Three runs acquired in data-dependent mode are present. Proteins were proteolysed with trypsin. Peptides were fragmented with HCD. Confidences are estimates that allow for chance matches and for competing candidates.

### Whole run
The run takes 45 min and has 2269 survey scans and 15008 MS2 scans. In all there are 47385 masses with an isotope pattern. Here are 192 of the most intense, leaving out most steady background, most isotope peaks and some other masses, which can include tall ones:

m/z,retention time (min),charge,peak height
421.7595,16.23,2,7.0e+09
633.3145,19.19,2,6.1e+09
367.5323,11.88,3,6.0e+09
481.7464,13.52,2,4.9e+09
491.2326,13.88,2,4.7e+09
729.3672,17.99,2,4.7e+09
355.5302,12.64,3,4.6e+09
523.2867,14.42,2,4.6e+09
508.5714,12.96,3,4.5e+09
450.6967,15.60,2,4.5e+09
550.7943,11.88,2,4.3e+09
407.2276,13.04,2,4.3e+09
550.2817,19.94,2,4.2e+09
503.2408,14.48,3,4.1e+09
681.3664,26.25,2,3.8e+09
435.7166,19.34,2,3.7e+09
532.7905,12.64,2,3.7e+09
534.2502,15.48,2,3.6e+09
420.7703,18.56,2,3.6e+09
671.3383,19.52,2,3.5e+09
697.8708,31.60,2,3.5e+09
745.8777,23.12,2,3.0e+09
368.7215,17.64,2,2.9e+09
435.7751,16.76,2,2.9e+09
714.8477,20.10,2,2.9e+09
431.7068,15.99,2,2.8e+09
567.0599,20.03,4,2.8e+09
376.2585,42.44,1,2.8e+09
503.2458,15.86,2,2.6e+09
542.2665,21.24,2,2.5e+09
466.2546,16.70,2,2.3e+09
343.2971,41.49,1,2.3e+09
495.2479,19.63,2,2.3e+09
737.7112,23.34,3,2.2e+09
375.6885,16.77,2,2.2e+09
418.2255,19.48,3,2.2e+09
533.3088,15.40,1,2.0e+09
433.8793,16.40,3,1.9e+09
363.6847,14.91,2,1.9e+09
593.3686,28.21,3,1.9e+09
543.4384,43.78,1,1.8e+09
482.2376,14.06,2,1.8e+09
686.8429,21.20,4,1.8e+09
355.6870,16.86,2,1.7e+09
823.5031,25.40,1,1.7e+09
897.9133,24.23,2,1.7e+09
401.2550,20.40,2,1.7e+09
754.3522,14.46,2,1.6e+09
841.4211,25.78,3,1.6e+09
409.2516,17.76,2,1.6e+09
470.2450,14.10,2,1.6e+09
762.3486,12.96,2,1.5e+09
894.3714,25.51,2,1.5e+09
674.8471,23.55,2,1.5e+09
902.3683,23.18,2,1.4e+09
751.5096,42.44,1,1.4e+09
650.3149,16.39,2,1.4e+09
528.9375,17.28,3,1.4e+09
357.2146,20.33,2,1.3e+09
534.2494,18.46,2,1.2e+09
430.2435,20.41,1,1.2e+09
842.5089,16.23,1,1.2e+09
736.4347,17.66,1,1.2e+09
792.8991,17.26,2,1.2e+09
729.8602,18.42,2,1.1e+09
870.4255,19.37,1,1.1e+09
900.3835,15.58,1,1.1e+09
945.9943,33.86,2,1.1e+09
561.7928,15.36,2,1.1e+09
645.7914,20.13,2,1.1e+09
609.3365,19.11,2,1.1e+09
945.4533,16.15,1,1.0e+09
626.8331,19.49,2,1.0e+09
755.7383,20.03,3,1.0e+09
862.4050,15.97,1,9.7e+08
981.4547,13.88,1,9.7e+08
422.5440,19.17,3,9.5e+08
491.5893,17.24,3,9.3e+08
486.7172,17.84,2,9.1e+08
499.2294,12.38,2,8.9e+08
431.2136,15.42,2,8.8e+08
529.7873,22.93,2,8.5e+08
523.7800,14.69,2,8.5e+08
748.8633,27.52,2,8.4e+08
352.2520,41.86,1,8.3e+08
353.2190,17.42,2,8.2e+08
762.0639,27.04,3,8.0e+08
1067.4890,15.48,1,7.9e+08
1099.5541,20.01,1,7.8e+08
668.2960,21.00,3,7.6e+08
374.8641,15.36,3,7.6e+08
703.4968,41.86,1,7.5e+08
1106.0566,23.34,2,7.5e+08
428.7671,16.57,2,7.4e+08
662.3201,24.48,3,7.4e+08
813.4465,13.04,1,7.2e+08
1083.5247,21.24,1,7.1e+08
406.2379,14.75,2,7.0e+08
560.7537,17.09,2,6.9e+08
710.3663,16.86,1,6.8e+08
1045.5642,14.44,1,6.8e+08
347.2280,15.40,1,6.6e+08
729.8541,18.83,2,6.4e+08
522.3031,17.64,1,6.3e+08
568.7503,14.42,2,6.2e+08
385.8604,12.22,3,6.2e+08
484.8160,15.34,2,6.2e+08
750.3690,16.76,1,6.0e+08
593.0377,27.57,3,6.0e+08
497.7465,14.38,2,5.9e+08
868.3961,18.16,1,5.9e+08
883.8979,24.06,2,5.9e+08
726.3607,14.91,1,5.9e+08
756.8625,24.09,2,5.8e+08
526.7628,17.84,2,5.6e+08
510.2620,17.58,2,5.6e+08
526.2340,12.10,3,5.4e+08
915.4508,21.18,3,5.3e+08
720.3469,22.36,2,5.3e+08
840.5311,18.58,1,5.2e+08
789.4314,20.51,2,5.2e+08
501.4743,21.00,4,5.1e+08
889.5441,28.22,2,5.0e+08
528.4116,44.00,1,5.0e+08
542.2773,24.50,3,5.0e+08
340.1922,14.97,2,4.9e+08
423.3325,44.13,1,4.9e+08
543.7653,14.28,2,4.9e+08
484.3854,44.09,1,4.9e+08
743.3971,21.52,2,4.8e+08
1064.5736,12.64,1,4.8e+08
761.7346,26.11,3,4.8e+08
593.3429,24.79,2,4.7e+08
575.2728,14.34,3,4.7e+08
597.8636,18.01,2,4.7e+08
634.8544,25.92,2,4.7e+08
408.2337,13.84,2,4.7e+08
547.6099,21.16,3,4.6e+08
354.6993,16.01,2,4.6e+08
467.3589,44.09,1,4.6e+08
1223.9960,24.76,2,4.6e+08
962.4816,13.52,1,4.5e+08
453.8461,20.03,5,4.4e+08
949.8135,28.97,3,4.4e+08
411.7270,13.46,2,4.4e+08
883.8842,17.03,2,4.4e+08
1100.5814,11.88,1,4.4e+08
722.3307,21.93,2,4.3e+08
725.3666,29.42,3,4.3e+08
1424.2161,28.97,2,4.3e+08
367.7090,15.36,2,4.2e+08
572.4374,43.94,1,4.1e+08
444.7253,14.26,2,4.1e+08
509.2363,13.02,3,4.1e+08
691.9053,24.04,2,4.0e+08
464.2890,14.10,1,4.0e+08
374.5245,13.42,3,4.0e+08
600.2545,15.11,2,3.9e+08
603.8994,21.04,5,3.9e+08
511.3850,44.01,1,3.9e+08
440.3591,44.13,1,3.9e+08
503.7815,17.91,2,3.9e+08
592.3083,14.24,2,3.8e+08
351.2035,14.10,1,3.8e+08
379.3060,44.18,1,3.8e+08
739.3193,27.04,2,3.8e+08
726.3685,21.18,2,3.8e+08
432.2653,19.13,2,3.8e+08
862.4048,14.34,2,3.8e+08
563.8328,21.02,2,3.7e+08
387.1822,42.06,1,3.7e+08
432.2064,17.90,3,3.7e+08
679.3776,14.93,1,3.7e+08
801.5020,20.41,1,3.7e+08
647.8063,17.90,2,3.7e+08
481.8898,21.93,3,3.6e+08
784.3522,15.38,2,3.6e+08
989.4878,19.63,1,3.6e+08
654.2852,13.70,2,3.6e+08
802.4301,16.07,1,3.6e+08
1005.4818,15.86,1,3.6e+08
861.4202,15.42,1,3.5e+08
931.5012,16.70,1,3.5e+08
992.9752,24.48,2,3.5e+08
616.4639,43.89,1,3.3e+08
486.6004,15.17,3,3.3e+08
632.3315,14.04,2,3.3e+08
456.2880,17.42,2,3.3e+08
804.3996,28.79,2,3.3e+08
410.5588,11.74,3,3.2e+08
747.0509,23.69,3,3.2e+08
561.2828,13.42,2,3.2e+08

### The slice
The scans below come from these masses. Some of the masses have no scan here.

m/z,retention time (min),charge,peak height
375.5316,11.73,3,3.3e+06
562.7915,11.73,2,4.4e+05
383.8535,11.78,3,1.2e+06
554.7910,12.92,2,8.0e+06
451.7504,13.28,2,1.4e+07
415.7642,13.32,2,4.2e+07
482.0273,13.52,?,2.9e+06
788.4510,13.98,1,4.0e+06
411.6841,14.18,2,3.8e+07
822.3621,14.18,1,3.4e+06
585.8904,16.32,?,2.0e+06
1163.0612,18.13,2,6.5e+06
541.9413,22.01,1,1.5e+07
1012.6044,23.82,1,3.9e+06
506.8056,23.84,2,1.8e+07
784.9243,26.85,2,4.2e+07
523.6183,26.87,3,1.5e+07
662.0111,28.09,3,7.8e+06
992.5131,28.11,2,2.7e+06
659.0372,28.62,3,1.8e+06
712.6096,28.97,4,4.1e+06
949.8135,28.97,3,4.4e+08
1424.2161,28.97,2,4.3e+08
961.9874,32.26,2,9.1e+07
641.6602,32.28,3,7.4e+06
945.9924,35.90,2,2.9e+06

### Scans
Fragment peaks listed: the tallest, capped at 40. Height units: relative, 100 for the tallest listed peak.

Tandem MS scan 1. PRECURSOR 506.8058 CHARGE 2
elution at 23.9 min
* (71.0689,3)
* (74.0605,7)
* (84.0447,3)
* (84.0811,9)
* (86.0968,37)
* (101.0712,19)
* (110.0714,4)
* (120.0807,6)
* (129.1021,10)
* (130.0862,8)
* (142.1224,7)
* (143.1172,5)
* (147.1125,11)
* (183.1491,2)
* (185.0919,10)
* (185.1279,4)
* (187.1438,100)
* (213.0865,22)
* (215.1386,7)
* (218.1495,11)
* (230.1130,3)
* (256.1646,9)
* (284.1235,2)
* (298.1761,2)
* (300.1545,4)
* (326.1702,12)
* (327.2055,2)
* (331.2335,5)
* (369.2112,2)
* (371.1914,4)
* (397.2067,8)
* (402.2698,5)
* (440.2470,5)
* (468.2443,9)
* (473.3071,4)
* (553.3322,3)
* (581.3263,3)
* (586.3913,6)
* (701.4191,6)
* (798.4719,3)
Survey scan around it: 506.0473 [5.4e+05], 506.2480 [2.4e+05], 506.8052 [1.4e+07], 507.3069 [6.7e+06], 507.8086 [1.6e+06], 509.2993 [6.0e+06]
Proposed sequence: TIPDLAALAK
Conf.: secure, 99%
Fragment annotation: 74.0605 -> a(1), 84.0811 -> immonium K-NH3, 86.0968 -> immonium L/I, 129.1021 -> y(1)-H2O, 130.0862 -> y(1)-NH3, 147.1125 -> y(1), 185.0919 -> int PD-CO, 185.1279 -> int LA, 187.1438 -> a(2), 213.0865 -> int PD, 215.1386 -> b(2), 218.1495 -> y(2), 256.1646 -> int LAA, 300.1545 -> int DLA, 326.1702 -> int IPD, 331.2335 -> y(3), 371.1914 -> int DLAA, 397.2067 -> int PDLA, 402.2698 -> y(4), 468.2443 -> int PDLAA, 473.3071 -> y(5), 581.3263 -> int PDLAAL, 586.3913 -> y(6), 701.4191 -> y(7), 798.4719 -> y(8)

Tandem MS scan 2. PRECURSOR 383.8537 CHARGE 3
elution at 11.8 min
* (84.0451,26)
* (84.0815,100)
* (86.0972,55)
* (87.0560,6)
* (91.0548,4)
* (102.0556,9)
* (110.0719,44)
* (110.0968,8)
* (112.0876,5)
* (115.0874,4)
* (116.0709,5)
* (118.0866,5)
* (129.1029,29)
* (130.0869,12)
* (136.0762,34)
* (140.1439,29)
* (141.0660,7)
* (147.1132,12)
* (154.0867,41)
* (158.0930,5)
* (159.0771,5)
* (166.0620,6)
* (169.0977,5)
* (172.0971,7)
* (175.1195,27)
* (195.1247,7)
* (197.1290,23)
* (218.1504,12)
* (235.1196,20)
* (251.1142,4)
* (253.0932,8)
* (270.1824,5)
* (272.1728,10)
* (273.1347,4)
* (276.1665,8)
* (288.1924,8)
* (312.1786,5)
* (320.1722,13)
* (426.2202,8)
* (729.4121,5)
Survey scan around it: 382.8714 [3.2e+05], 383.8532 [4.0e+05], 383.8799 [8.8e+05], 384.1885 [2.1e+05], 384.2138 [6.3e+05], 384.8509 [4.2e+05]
Proposed sequence: KYGDM(ox)INHR
Conf.: probable, 90%
Fragment annotation: 84.0815 -> immonium K-NH3, 86.0972 -> immonium L/I, 87.0560 -> immonium N, 110.0719 -> immonium H, 112.0876 -> immonium R-NH3, 136.0762 -> immonium Y, 158.0930 -> y(1)-NH3, 175.1195 -> y(1), 312.1786 -> y(2), 426.2202 -> y(3)

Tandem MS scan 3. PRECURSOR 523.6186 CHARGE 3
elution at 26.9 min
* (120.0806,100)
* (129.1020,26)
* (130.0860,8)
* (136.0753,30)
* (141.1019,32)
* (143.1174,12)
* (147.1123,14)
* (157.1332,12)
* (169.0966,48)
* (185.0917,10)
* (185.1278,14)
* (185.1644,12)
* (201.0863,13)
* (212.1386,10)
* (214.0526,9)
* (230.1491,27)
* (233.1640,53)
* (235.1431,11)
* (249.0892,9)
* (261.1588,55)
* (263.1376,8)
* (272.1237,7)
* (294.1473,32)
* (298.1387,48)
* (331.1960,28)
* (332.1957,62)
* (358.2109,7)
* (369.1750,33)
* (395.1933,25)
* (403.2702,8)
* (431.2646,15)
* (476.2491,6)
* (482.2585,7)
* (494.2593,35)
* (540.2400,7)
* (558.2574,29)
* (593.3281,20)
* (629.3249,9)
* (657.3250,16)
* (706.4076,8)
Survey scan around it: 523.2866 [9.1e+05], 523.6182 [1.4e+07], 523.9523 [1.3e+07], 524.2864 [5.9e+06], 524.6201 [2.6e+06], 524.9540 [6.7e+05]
Proposed sequence: FLAVPAEALVYTM(ox)K
Conf.: secure, 99%
Fragment annotation: 120.0806 -> immonium F, 129.1020 -> y(1)-H2O, 130.0860 -> y(1)-NH3, 136.0753 -> immonium Y, 141.1019 -> int PA-CO, 147.1123 -> y(1), 157.1332 -> int LA-CO, 169.0966 -> int PA, 185.1278 -> int LA, 201.0863 -> int AE, 230.1491 -> y(2)-CH4SO, 233.1640 -> a(2), 235.1431 -> int VY-CO, 249.0892 -> int TM(ox), 261.1588 -> b(2), 263.1376 -> int VY, 272.1237 -> int AEA, 294.1473 -> y(2), 298.1387 -> int PAE, 331.1960 -> y(3)-CH4SO, 332.1957 -> b(3), 369.1750 -> int PAEA, 395.1933 -> y(3), 403.2702 -> a(4), 431.2646 -> b(4), 482.2585 -> int PAEAL, 494.2593 -> y(4)-CH4SO, 558.2574 -> y(4), 593.3281 -> y(5)-CH4SO, 657.3250 -> y(5), 706.4076 -> y(6)-CH4SO

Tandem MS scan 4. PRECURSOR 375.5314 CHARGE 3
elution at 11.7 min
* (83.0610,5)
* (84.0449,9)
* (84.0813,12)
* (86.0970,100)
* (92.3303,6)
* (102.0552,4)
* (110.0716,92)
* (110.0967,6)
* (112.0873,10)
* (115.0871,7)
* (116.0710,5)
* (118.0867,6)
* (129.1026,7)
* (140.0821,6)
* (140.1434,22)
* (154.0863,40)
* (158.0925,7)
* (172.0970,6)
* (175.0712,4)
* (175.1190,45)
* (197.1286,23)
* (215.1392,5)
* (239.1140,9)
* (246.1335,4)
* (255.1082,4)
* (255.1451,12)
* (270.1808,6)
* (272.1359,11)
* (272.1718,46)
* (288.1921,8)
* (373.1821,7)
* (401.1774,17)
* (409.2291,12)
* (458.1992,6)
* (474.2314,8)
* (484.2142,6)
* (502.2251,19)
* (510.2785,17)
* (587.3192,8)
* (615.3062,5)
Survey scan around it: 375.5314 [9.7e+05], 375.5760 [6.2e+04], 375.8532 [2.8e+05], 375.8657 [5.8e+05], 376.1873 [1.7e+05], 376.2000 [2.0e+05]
Proposed sequence: RDETLTHPR
Conf.: secure, 99%
Fragment annotation: 84.0449 -> immonium E-H2O, 86.0970 -> immonium L/I, 102.0552 -> immonium E, 110.0716 -> immonium H, 112.0873 -> immonium R-NH3, 158.0925 -> y(1)-NH3, 175.1190 -> y(1), 197.1286 -> int TL-H2O, 215.1392 -> int TL, 239.1140 -> int TH, 255.1082 -> b(2)-NH3, 255.1451 -> y(2)-NH3, 272.1359 -> b(2), 272.1718 -> y(2), 373.1821 -> a(3), 401.1774 -> b(3), 409.2291 -> y(3), 474.2314 -> a(4), 484.2142 -> b(4)-H2O, 502.2251 -> b(4), 510.2785 -> y(4), 615.3062 -> b(5)

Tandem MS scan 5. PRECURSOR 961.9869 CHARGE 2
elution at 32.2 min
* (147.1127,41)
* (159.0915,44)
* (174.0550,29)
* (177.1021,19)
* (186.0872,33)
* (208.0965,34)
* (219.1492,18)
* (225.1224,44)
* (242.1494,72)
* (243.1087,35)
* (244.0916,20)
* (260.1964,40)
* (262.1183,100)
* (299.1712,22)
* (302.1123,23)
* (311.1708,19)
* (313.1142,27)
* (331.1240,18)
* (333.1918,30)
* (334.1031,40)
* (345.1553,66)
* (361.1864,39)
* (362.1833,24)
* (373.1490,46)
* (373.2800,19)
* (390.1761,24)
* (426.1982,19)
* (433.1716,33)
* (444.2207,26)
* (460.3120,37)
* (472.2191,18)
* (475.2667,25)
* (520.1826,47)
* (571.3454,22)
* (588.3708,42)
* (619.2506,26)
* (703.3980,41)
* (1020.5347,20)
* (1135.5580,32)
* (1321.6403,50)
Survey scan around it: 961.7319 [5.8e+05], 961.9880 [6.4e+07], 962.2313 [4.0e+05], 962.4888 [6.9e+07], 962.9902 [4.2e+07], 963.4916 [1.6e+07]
Proposed sequence: LQGGFVWDW(diox)VDQSLIK
Conf.: probable, 90%
Fragment annotation: 147.1127 -> y(1), 159.0915 -> immonium W, 225.1224 -> b(2)-NH3, 242.1494 -> b(2), 243.1087 -> int QGG, 260.1964 -> y(2), 262.1183 -> int GGF, 299.1712 -> b(3), 313.1142 -> int DQS-H2O, 331.1240 -> int DQS, 361.1864 -> int GGFV, 373.2800 -> y(3), 390.1761 -> int QGGF, 433.1716 -> int DW(diox)V, 460.3120 -> y(4), 520.1826 -> int WDW(diox), 571.3454 -> y(5)-NH3, 588.3708 -> y(5), 619.2506 -> int VWDW(diox), 703.3980 -> y(6), 1020.5347 -> y(8), 1135.5580 -> y(9), 1321.6403 -> y(10)

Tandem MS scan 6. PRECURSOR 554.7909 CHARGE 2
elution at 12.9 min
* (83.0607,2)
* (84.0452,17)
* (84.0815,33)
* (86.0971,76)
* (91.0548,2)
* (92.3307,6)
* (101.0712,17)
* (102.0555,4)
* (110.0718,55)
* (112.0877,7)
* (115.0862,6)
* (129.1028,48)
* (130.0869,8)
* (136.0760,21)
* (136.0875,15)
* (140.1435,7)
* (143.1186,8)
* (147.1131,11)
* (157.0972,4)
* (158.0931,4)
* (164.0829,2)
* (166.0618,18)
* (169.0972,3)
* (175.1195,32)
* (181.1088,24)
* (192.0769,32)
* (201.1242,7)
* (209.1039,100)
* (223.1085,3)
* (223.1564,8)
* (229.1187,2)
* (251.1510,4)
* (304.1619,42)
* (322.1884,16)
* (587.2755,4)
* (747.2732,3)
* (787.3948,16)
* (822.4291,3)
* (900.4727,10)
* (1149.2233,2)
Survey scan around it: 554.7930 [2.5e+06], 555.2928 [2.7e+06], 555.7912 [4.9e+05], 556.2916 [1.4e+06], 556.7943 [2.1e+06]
Proposed sequence: AHIVTPADER
Conf.: secure, 99%
Fragment annotation: 84.0452 -> immonium E-H2O, 86.0971 -> immonium L/I, 102.0555 -> immonium E, 110.0718 -> immonium H, 112.0877 -> immonium R-NH3, 158.0931 -> y(1)-NH3, 169.0972 -> int PA, 175.1195 -> y(1), 181.1088 -> a(2), 201.1242 -> int VT, 209.1039 -> b(2), 223.1564 -> int HI-CO, 251.1510 -> int HI, 304.1619 -> y(2), 322.1884 -> b(3), 587.2755 -> y(5), 787.3948 -> y(7), 900.4727 -> y(8)

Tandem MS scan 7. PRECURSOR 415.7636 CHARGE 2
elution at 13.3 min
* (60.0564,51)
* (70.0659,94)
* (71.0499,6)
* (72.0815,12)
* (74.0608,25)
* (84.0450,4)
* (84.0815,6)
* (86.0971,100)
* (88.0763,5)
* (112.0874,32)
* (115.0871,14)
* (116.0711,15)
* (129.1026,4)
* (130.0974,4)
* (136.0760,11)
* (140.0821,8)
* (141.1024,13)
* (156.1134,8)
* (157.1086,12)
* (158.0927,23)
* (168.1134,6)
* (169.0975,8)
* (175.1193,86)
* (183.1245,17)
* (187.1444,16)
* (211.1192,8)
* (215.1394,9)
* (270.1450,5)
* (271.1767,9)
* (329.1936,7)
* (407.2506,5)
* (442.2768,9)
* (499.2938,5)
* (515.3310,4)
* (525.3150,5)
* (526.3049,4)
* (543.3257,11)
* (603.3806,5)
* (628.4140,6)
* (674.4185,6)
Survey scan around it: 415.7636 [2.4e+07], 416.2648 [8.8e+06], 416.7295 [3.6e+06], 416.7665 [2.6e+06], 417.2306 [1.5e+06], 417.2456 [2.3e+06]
Proposed sequence: RATITLR
Conf.: secure, 99%
Fragment annotation: 74.0608 -> immonium T, 86.0971 -> immonium L/I, 112.0874 -> immonium R-NH3, 157.1086 -> y(1)-H2O, 158.0927 -> y(1)-NH3, 175.1193 -> y(1), 187.1444 -> int TI-CO, 211.1192 -> b(2)-NH3, 215.1394 -> int TI, 271.1767 -> y(2)-NH3, 329.1936 -> b(3), 407.2506 -> p-NH3 2+, 442.2768 -> b(4), 515.3310 -> a(5), 525.3150 -> b(5)-H2O, 543.3257 -> b(5), 603.3806 -> y(5), 674.4185 -> y(6)

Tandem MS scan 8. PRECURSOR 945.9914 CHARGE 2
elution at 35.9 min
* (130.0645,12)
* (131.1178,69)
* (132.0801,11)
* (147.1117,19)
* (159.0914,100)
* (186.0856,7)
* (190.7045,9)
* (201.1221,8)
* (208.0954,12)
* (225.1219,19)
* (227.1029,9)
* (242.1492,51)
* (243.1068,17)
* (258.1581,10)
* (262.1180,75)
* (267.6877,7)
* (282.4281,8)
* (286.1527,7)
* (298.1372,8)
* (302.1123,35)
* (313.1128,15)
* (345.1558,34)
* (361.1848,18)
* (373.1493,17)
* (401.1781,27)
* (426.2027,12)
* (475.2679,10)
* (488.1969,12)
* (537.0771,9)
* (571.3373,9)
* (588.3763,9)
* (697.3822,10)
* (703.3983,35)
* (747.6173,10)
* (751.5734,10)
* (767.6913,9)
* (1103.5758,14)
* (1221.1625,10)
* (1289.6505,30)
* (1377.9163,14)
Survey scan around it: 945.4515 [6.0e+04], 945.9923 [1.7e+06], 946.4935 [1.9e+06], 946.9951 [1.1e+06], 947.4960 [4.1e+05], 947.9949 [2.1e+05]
Compared with scan 5, this peptide measures about 31.99 Da lighter. Recurring here: that scan's b(2), y(1), y(5) and y(6). Shifted by that mass: scan 5's y(9) to 1103.5758, y(10) to 1289.6505.
Proposed sequence: LQGGFVWDWVDQSLIK
Conf.: probable, 90%
Fragment annotation: 147.1117 -> y(1), 159.0914 -> immonium W, 225.1219 -> b(2)-NH3, 242.1492 -> b(2), 243.1068 -> int QGG, 262.1180 -> int GGF, 361.1848 -> int GGFV, 571.3373 -> y(5)-NH3, 588.3763 -> y(5), 703.3983 -> y(6), 1103.5758 -> y(9), 1289.6505 -> y(10)

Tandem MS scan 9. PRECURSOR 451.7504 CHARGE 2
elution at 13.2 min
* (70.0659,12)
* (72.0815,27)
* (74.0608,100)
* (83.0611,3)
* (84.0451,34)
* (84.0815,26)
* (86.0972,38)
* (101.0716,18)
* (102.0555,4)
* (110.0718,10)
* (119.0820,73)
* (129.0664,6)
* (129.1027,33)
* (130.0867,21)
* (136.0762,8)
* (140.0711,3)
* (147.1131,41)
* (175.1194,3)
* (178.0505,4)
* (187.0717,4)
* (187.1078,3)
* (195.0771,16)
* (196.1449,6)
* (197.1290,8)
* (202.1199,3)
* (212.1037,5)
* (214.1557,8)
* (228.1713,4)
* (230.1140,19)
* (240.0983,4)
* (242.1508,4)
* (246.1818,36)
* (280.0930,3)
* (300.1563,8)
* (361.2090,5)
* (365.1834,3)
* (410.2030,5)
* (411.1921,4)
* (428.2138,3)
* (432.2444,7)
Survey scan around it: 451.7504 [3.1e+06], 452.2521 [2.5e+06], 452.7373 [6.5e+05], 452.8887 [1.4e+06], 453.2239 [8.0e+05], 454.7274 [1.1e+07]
Proposed sequence: TQQLADVK
Conf.: secure, 99%
Fragment annotation: 72.0815 -> immonium V, 74.0608 -> a(1), 84.0451 -> immonium Q-NH3, 84.0815 -> immonium K-NH3, 86.0972 -> immonium L/I, 101.0716 -> immonium Q, 129.1027 -> y(1)-H2O, 130.0867 -> y(1)-NH3, 147.1131 -> y(1), 187.0717 -> int AD, 202.1199 -> a(2), 212.1037 -> b(2)-H2O, 214.1557 -> int QL-CO, 228.1713 -> y(2)-H2O, 230.1140 -> b(2), 242.1508 -> int QL, 246.1818 -> y(2), 300.1563 -> int LAD, 361.2090 -> y(3), 428.2138 -> int QLAD, 432.2444 -> y(4)

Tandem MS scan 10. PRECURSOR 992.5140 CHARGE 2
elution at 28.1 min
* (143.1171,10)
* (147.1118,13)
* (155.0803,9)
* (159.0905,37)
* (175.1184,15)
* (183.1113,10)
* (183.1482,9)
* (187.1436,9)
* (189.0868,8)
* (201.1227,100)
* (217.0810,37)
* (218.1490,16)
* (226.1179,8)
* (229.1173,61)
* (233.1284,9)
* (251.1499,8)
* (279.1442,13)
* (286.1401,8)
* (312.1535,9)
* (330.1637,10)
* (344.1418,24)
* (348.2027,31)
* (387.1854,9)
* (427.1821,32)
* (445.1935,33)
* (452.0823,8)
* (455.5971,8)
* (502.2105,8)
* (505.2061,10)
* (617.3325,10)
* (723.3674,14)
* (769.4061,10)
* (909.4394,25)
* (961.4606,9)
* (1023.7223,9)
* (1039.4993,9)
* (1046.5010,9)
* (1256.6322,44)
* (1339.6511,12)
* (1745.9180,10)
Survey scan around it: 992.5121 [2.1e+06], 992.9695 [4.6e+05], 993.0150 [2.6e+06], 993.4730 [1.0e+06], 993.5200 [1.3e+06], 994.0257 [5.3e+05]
Proposed sequence: DIDTIGIPIHWGYEGVAK
Conf.: secure, 99%
Fragment annotation: 147.1118 -> y(1), 159.0905 -> immonium W, 189.0868 -> int DT-CO, 201.1227 -> a(2), 217.0810 -> int DT, 218.1490 -> y(2), 229.1173 -> b(2), 251.1499 -> int IH, 286.1401 -> int EGV, 312.1535 -> int IDT-H2O, 330.1637 -> int IDT, 344.1418 -> b(3), 348.2027 -> int PIH, 387.1854 -> int DTIG, 427.1821 -> b(4)-H2O, 445.1935 -> b(4), 723.3674 -> y(7), 909.4394 -> y(8), 1046.5010 -> y(9), 1256.6322 -> y(11)

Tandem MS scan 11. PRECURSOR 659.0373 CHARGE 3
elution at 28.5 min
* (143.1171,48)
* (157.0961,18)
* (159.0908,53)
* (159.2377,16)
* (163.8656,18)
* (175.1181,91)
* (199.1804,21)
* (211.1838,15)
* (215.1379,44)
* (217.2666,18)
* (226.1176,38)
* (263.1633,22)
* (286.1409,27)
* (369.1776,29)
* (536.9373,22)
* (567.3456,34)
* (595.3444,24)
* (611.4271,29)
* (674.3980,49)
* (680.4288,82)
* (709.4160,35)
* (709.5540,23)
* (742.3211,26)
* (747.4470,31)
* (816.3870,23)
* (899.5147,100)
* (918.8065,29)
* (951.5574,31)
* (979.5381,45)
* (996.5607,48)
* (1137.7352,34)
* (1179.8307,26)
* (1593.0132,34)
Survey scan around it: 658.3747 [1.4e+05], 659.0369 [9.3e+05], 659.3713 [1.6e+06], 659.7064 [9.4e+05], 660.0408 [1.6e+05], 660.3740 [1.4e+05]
Proposed sequence: GVDPMRPLLPPQSLWLR
Conf.: probable, 90%
Fragment annotation: 157.0961 -> b(2), 159.0908 -> immonium W, 175.1181 -> y(1), 369.1776 -> b(4), 674.3980 -> y(5), 899.5147 -> y(7), 979.5381 -> b(9), 996.5607 -> y(8)

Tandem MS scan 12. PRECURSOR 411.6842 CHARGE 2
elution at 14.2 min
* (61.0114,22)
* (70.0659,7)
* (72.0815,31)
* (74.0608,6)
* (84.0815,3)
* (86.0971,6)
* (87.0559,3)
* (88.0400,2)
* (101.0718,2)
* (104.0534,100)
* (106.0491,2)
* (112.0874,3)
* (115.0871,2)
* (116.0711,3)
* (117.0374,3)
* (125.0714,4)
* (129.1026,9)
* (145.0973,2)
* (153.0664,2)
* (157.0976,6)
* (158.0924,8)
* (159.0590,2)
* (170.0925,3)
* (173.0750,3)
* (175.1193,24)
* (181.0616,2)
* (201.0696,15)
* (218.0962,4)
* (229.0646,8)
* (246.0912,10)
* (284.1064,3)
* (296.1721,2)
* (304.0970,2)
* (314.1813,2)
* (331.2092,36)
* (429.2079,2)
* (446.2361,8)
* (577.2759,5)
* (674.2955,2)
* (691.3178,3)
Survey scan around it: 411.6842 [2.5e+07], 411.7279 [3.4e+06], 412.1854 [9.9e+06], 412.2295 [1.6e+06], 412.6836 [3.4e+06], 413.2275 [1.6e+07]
Proposed sequence: MNMDGVR
Conf.: secure, 99%
Fragment annotation: 72.0815 -> immonium V, 87.0559 -> immonium N, 88.0400 -> immonium D, 104.0534 -> immonium M, 112.0874 -> immonium R-NH3, 129.1026 -> int GV-CO, 157.0976 -> int GV, 158.0924 -> y(1)-NH3, 175.1193 -> y(1), 218.0962 -> a(2), 229.0646 -> b(2)-NH3, 246.0912 -> b(2), 304.0970 -> int MDG, 314.1813 -> y(3)-NH3, 331.2092 -> y(3), 429.2079 -> y(4)-NH3, 446.2361 -> y(4), 577.2759 -> y(5), 674.2955 -> y(6)-NH3, 691.3178 -> y(6)

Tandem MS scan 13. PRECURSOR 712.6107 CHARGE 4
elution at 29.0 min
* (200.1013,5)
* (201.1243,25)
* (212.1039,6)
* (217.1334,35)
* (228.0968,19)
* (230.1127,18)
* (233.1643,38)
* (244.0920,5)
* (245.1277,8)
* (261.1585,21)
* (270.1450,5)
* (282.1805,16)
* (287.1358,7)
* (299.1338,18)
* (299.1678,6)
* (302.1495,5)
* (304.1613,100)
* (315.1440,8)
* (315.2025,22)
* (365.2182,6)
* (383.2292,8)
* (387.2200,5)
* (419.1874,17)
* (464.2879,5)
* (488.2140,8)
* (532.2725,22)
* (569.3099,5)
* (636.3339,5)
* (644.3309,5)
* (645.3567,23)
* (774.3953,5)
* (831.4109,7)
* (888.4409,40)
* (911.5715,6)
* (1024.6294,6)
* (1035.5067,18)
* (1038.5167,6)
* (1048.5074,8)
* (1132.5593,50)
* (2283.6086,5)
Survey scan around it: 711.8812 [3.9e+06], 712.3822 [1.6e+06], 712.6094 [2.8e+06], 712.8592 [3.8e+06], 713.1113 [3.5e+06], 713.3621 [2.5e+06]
Proposed sequence: VTVSLWQGETQVASGTAPFGGEIIDER
Conf.: probable, 90%
Fragment annotation: 201.1243 -> b(2), 212.1039 -> int TQ-H2O, 217.1334 -> int PF-CO, 230.1127 -> int TQ, 244.0920 -> int GGE, 245.1277 -> int PF, 270.1450 -> int TAP, 282.1805 -> b(3)-H2O, 287.1358 -> y(2)-NH3, 299.1678 -> int QVA, 302.1495 -> int PFG, 304.1613 -> y(2), 315.1440 -> int WQ, 387.2200 -> b(4), 419.1874 -> y(3), 488.2140 -> int PFGGE, 532.2725 -> y(4), 645.3567 -> y(5), 774.3953 -> y(6), 831.4109 -> y(7), 888.4409 -> y(8), 1035.5067 -> y(9), 1132.5593 -> y(10)

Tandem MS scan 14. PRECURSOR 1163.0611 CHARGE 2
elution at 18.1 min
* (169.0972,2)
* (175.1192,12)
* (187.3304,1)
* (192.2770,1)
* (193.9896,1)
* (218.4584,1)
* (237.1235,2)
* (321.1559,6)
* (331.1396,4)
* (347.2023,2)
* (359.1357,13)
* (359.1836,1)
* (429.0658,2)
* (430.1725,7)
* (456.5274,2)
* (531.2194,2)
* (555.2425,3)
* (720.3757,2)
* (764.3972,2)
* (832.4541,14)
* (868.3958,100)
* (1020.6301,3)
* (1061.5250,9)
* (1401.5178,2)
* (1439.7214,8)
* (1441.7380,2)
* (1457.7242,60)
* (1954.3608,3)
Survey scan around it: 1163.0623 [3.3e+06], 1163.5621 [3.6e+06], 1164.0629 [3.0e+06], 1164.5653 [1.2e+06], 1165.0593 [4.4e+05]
Proposed sequence: none found

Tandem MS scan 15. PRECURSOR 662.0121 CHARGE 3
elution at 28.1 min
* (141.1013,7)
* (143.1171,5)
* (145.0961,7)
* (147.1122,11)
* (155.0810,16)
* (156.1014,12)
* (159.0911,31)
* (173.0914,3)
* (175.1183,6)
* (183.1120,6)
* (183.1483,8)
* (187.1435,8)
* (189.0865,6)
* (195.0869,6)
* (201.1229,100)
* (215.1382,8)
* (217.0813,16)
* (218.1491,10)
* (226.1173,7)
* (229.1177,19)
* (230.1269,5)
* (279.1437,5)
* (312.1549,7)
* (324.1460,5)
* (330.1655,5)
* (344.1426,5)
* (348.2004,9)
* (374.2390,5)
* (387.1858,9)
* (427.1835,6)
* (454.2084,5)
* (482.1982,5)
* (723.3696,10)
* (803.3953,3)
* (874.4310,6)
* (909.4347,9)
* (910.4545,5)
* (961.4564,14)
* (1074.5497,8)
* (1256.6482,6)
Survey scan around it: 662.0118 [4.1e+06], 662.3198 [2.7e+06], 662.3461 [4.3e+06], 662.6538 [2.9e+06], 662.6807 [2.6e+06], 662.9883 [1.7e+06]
Same neutral mass as scan 10, in a different charge state and at about the same time. The peaks in common include scan 10's b(2), b(3), y(1), y(2), y(7), y(8) and y(11).
Proposed sequence: DIDTIGIPIHWGYEGVAK
Conf.: probable, 90%
Fragment annotation: 147.1122 -> y(1), 159.0911 -> immonium W, 187.1435 -> int TI-CO, 189.0865 -> int DT-CO, 201.1229 -> a(2), 215.1382 -> int TI, 217.0813 -> int DT, 218.1491 -> y(2), 229.1177 -> b(2), 312.1549 -> int IDT-H2O, 324.1460 -> int HW, 330.1655 -> int IDT, 344.1426 -> b(3), 348.2004 -> int PIH, 374.2390 -> y(4), 387.1858 -> int DTIG, 427.1835 -> b(4)-H2O, 723.3696 -> y(7), 909.4347 -> y(8), 910.4545 -> b(17)-H2O 2+, 1256.6482 -> y(11)

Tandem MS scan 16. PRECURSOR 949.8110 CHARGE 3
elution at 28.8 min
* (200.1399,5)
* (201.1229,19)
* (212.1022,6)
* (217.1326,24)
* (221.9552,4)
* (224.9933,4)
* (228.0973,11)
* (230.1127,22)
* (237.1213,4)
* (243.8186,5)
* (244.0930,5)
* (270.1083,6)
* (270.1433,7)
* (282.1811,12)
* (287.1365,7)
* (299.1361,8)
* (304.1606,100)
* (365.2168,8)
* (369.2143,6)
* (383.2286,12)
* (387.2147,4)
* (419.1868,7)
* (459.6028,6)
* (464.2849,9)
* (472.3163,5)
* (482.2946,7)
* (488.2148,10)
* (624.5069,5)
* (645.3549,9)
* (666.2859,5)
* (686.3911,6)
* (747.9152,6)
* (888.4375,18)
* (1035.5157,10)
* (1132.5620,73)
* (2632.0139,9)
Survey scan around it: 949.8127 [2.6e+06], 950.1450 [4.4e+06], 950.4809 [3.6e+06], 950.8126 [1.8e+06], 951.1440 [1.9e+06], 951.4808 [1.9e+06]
The same neutral mass as scan 13, at another charge and at about the same time. Recurring here: that scan's b(2), y(2), y(3), y(5), y(8), y(9) and y(10).
Proposed sequence: VTVSLWQGETQVASGTAPFGGEIIDER
Conf.: probable, 90%
Fragment annotation: 201.1229 -> b(2), 212.1022 -> int TQ-H2O, 230.1127 -> int TQ, 244.0930 -> int GGE, 270.1433 -> int TAP, 282.1811 -> b(3)-H2O, 287.1365 -> y(2)-NH3, 304.1606 -> y(2), 369.2143 -> b(4)-H2O, 419.1868 -> y(3), 482.2946 -> b(5)-H2O, 488.2148 -> int PFGGE, 645.3549 -> y(5), 686.3911 -> b(6), 888.4375 -> y(8), 1035.5157 -> y(9), 1132.5620 -> y(10)

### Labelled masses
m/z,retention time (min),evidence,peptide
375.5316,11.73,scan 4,RDETLTHPR
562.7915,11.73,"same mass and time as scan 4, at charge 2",RDETLTHPR
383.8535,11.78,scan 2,KYGDM(ox)INHR
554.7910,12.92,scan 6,AHIVTPADER
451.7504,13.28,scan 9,TQQLADVK
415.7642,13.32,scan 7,RATITLR
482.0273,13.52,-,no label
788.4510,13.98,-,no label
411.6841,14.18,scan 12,MNMDGVR
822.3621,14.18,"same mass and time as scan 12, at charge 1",MNMDGVR
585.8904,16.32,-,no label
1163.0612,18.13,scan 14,no label
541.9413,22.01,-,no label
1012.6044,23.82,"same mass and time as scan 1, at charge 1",TIPDLAALAK
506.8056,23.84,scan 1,TIPDLAALAK
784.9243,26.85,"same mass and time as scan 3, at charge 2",FLAVPAEALVYTM(ox)K
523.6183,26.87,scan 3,FLAVPAEALVYTM(ox)K
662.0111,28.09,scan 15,DIDTIGIPIHWGYEGVAK
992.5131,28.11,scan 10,DIDTIGIPIHWGYEGVAK
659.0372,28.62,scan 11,GVDPMRPLLPPQSLWLR
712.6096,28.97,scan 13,VTVSLWQGETQVASGTAPFGGEIIDER
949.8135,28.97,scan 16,VTVSLWQGETQVASGTAPFGGEIIDER
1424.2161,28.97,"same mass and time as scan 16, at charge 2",VTVSLWQGETQVASGTAPFGGEIIDER
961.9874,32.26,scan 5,LQGGFVWDW(diox)VDQSLIK
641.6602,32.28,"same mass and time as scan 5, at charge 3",LQGGFVWDW(diox)VDQSLIK
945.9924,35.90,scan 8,LQGGFVWDWVDQSLIK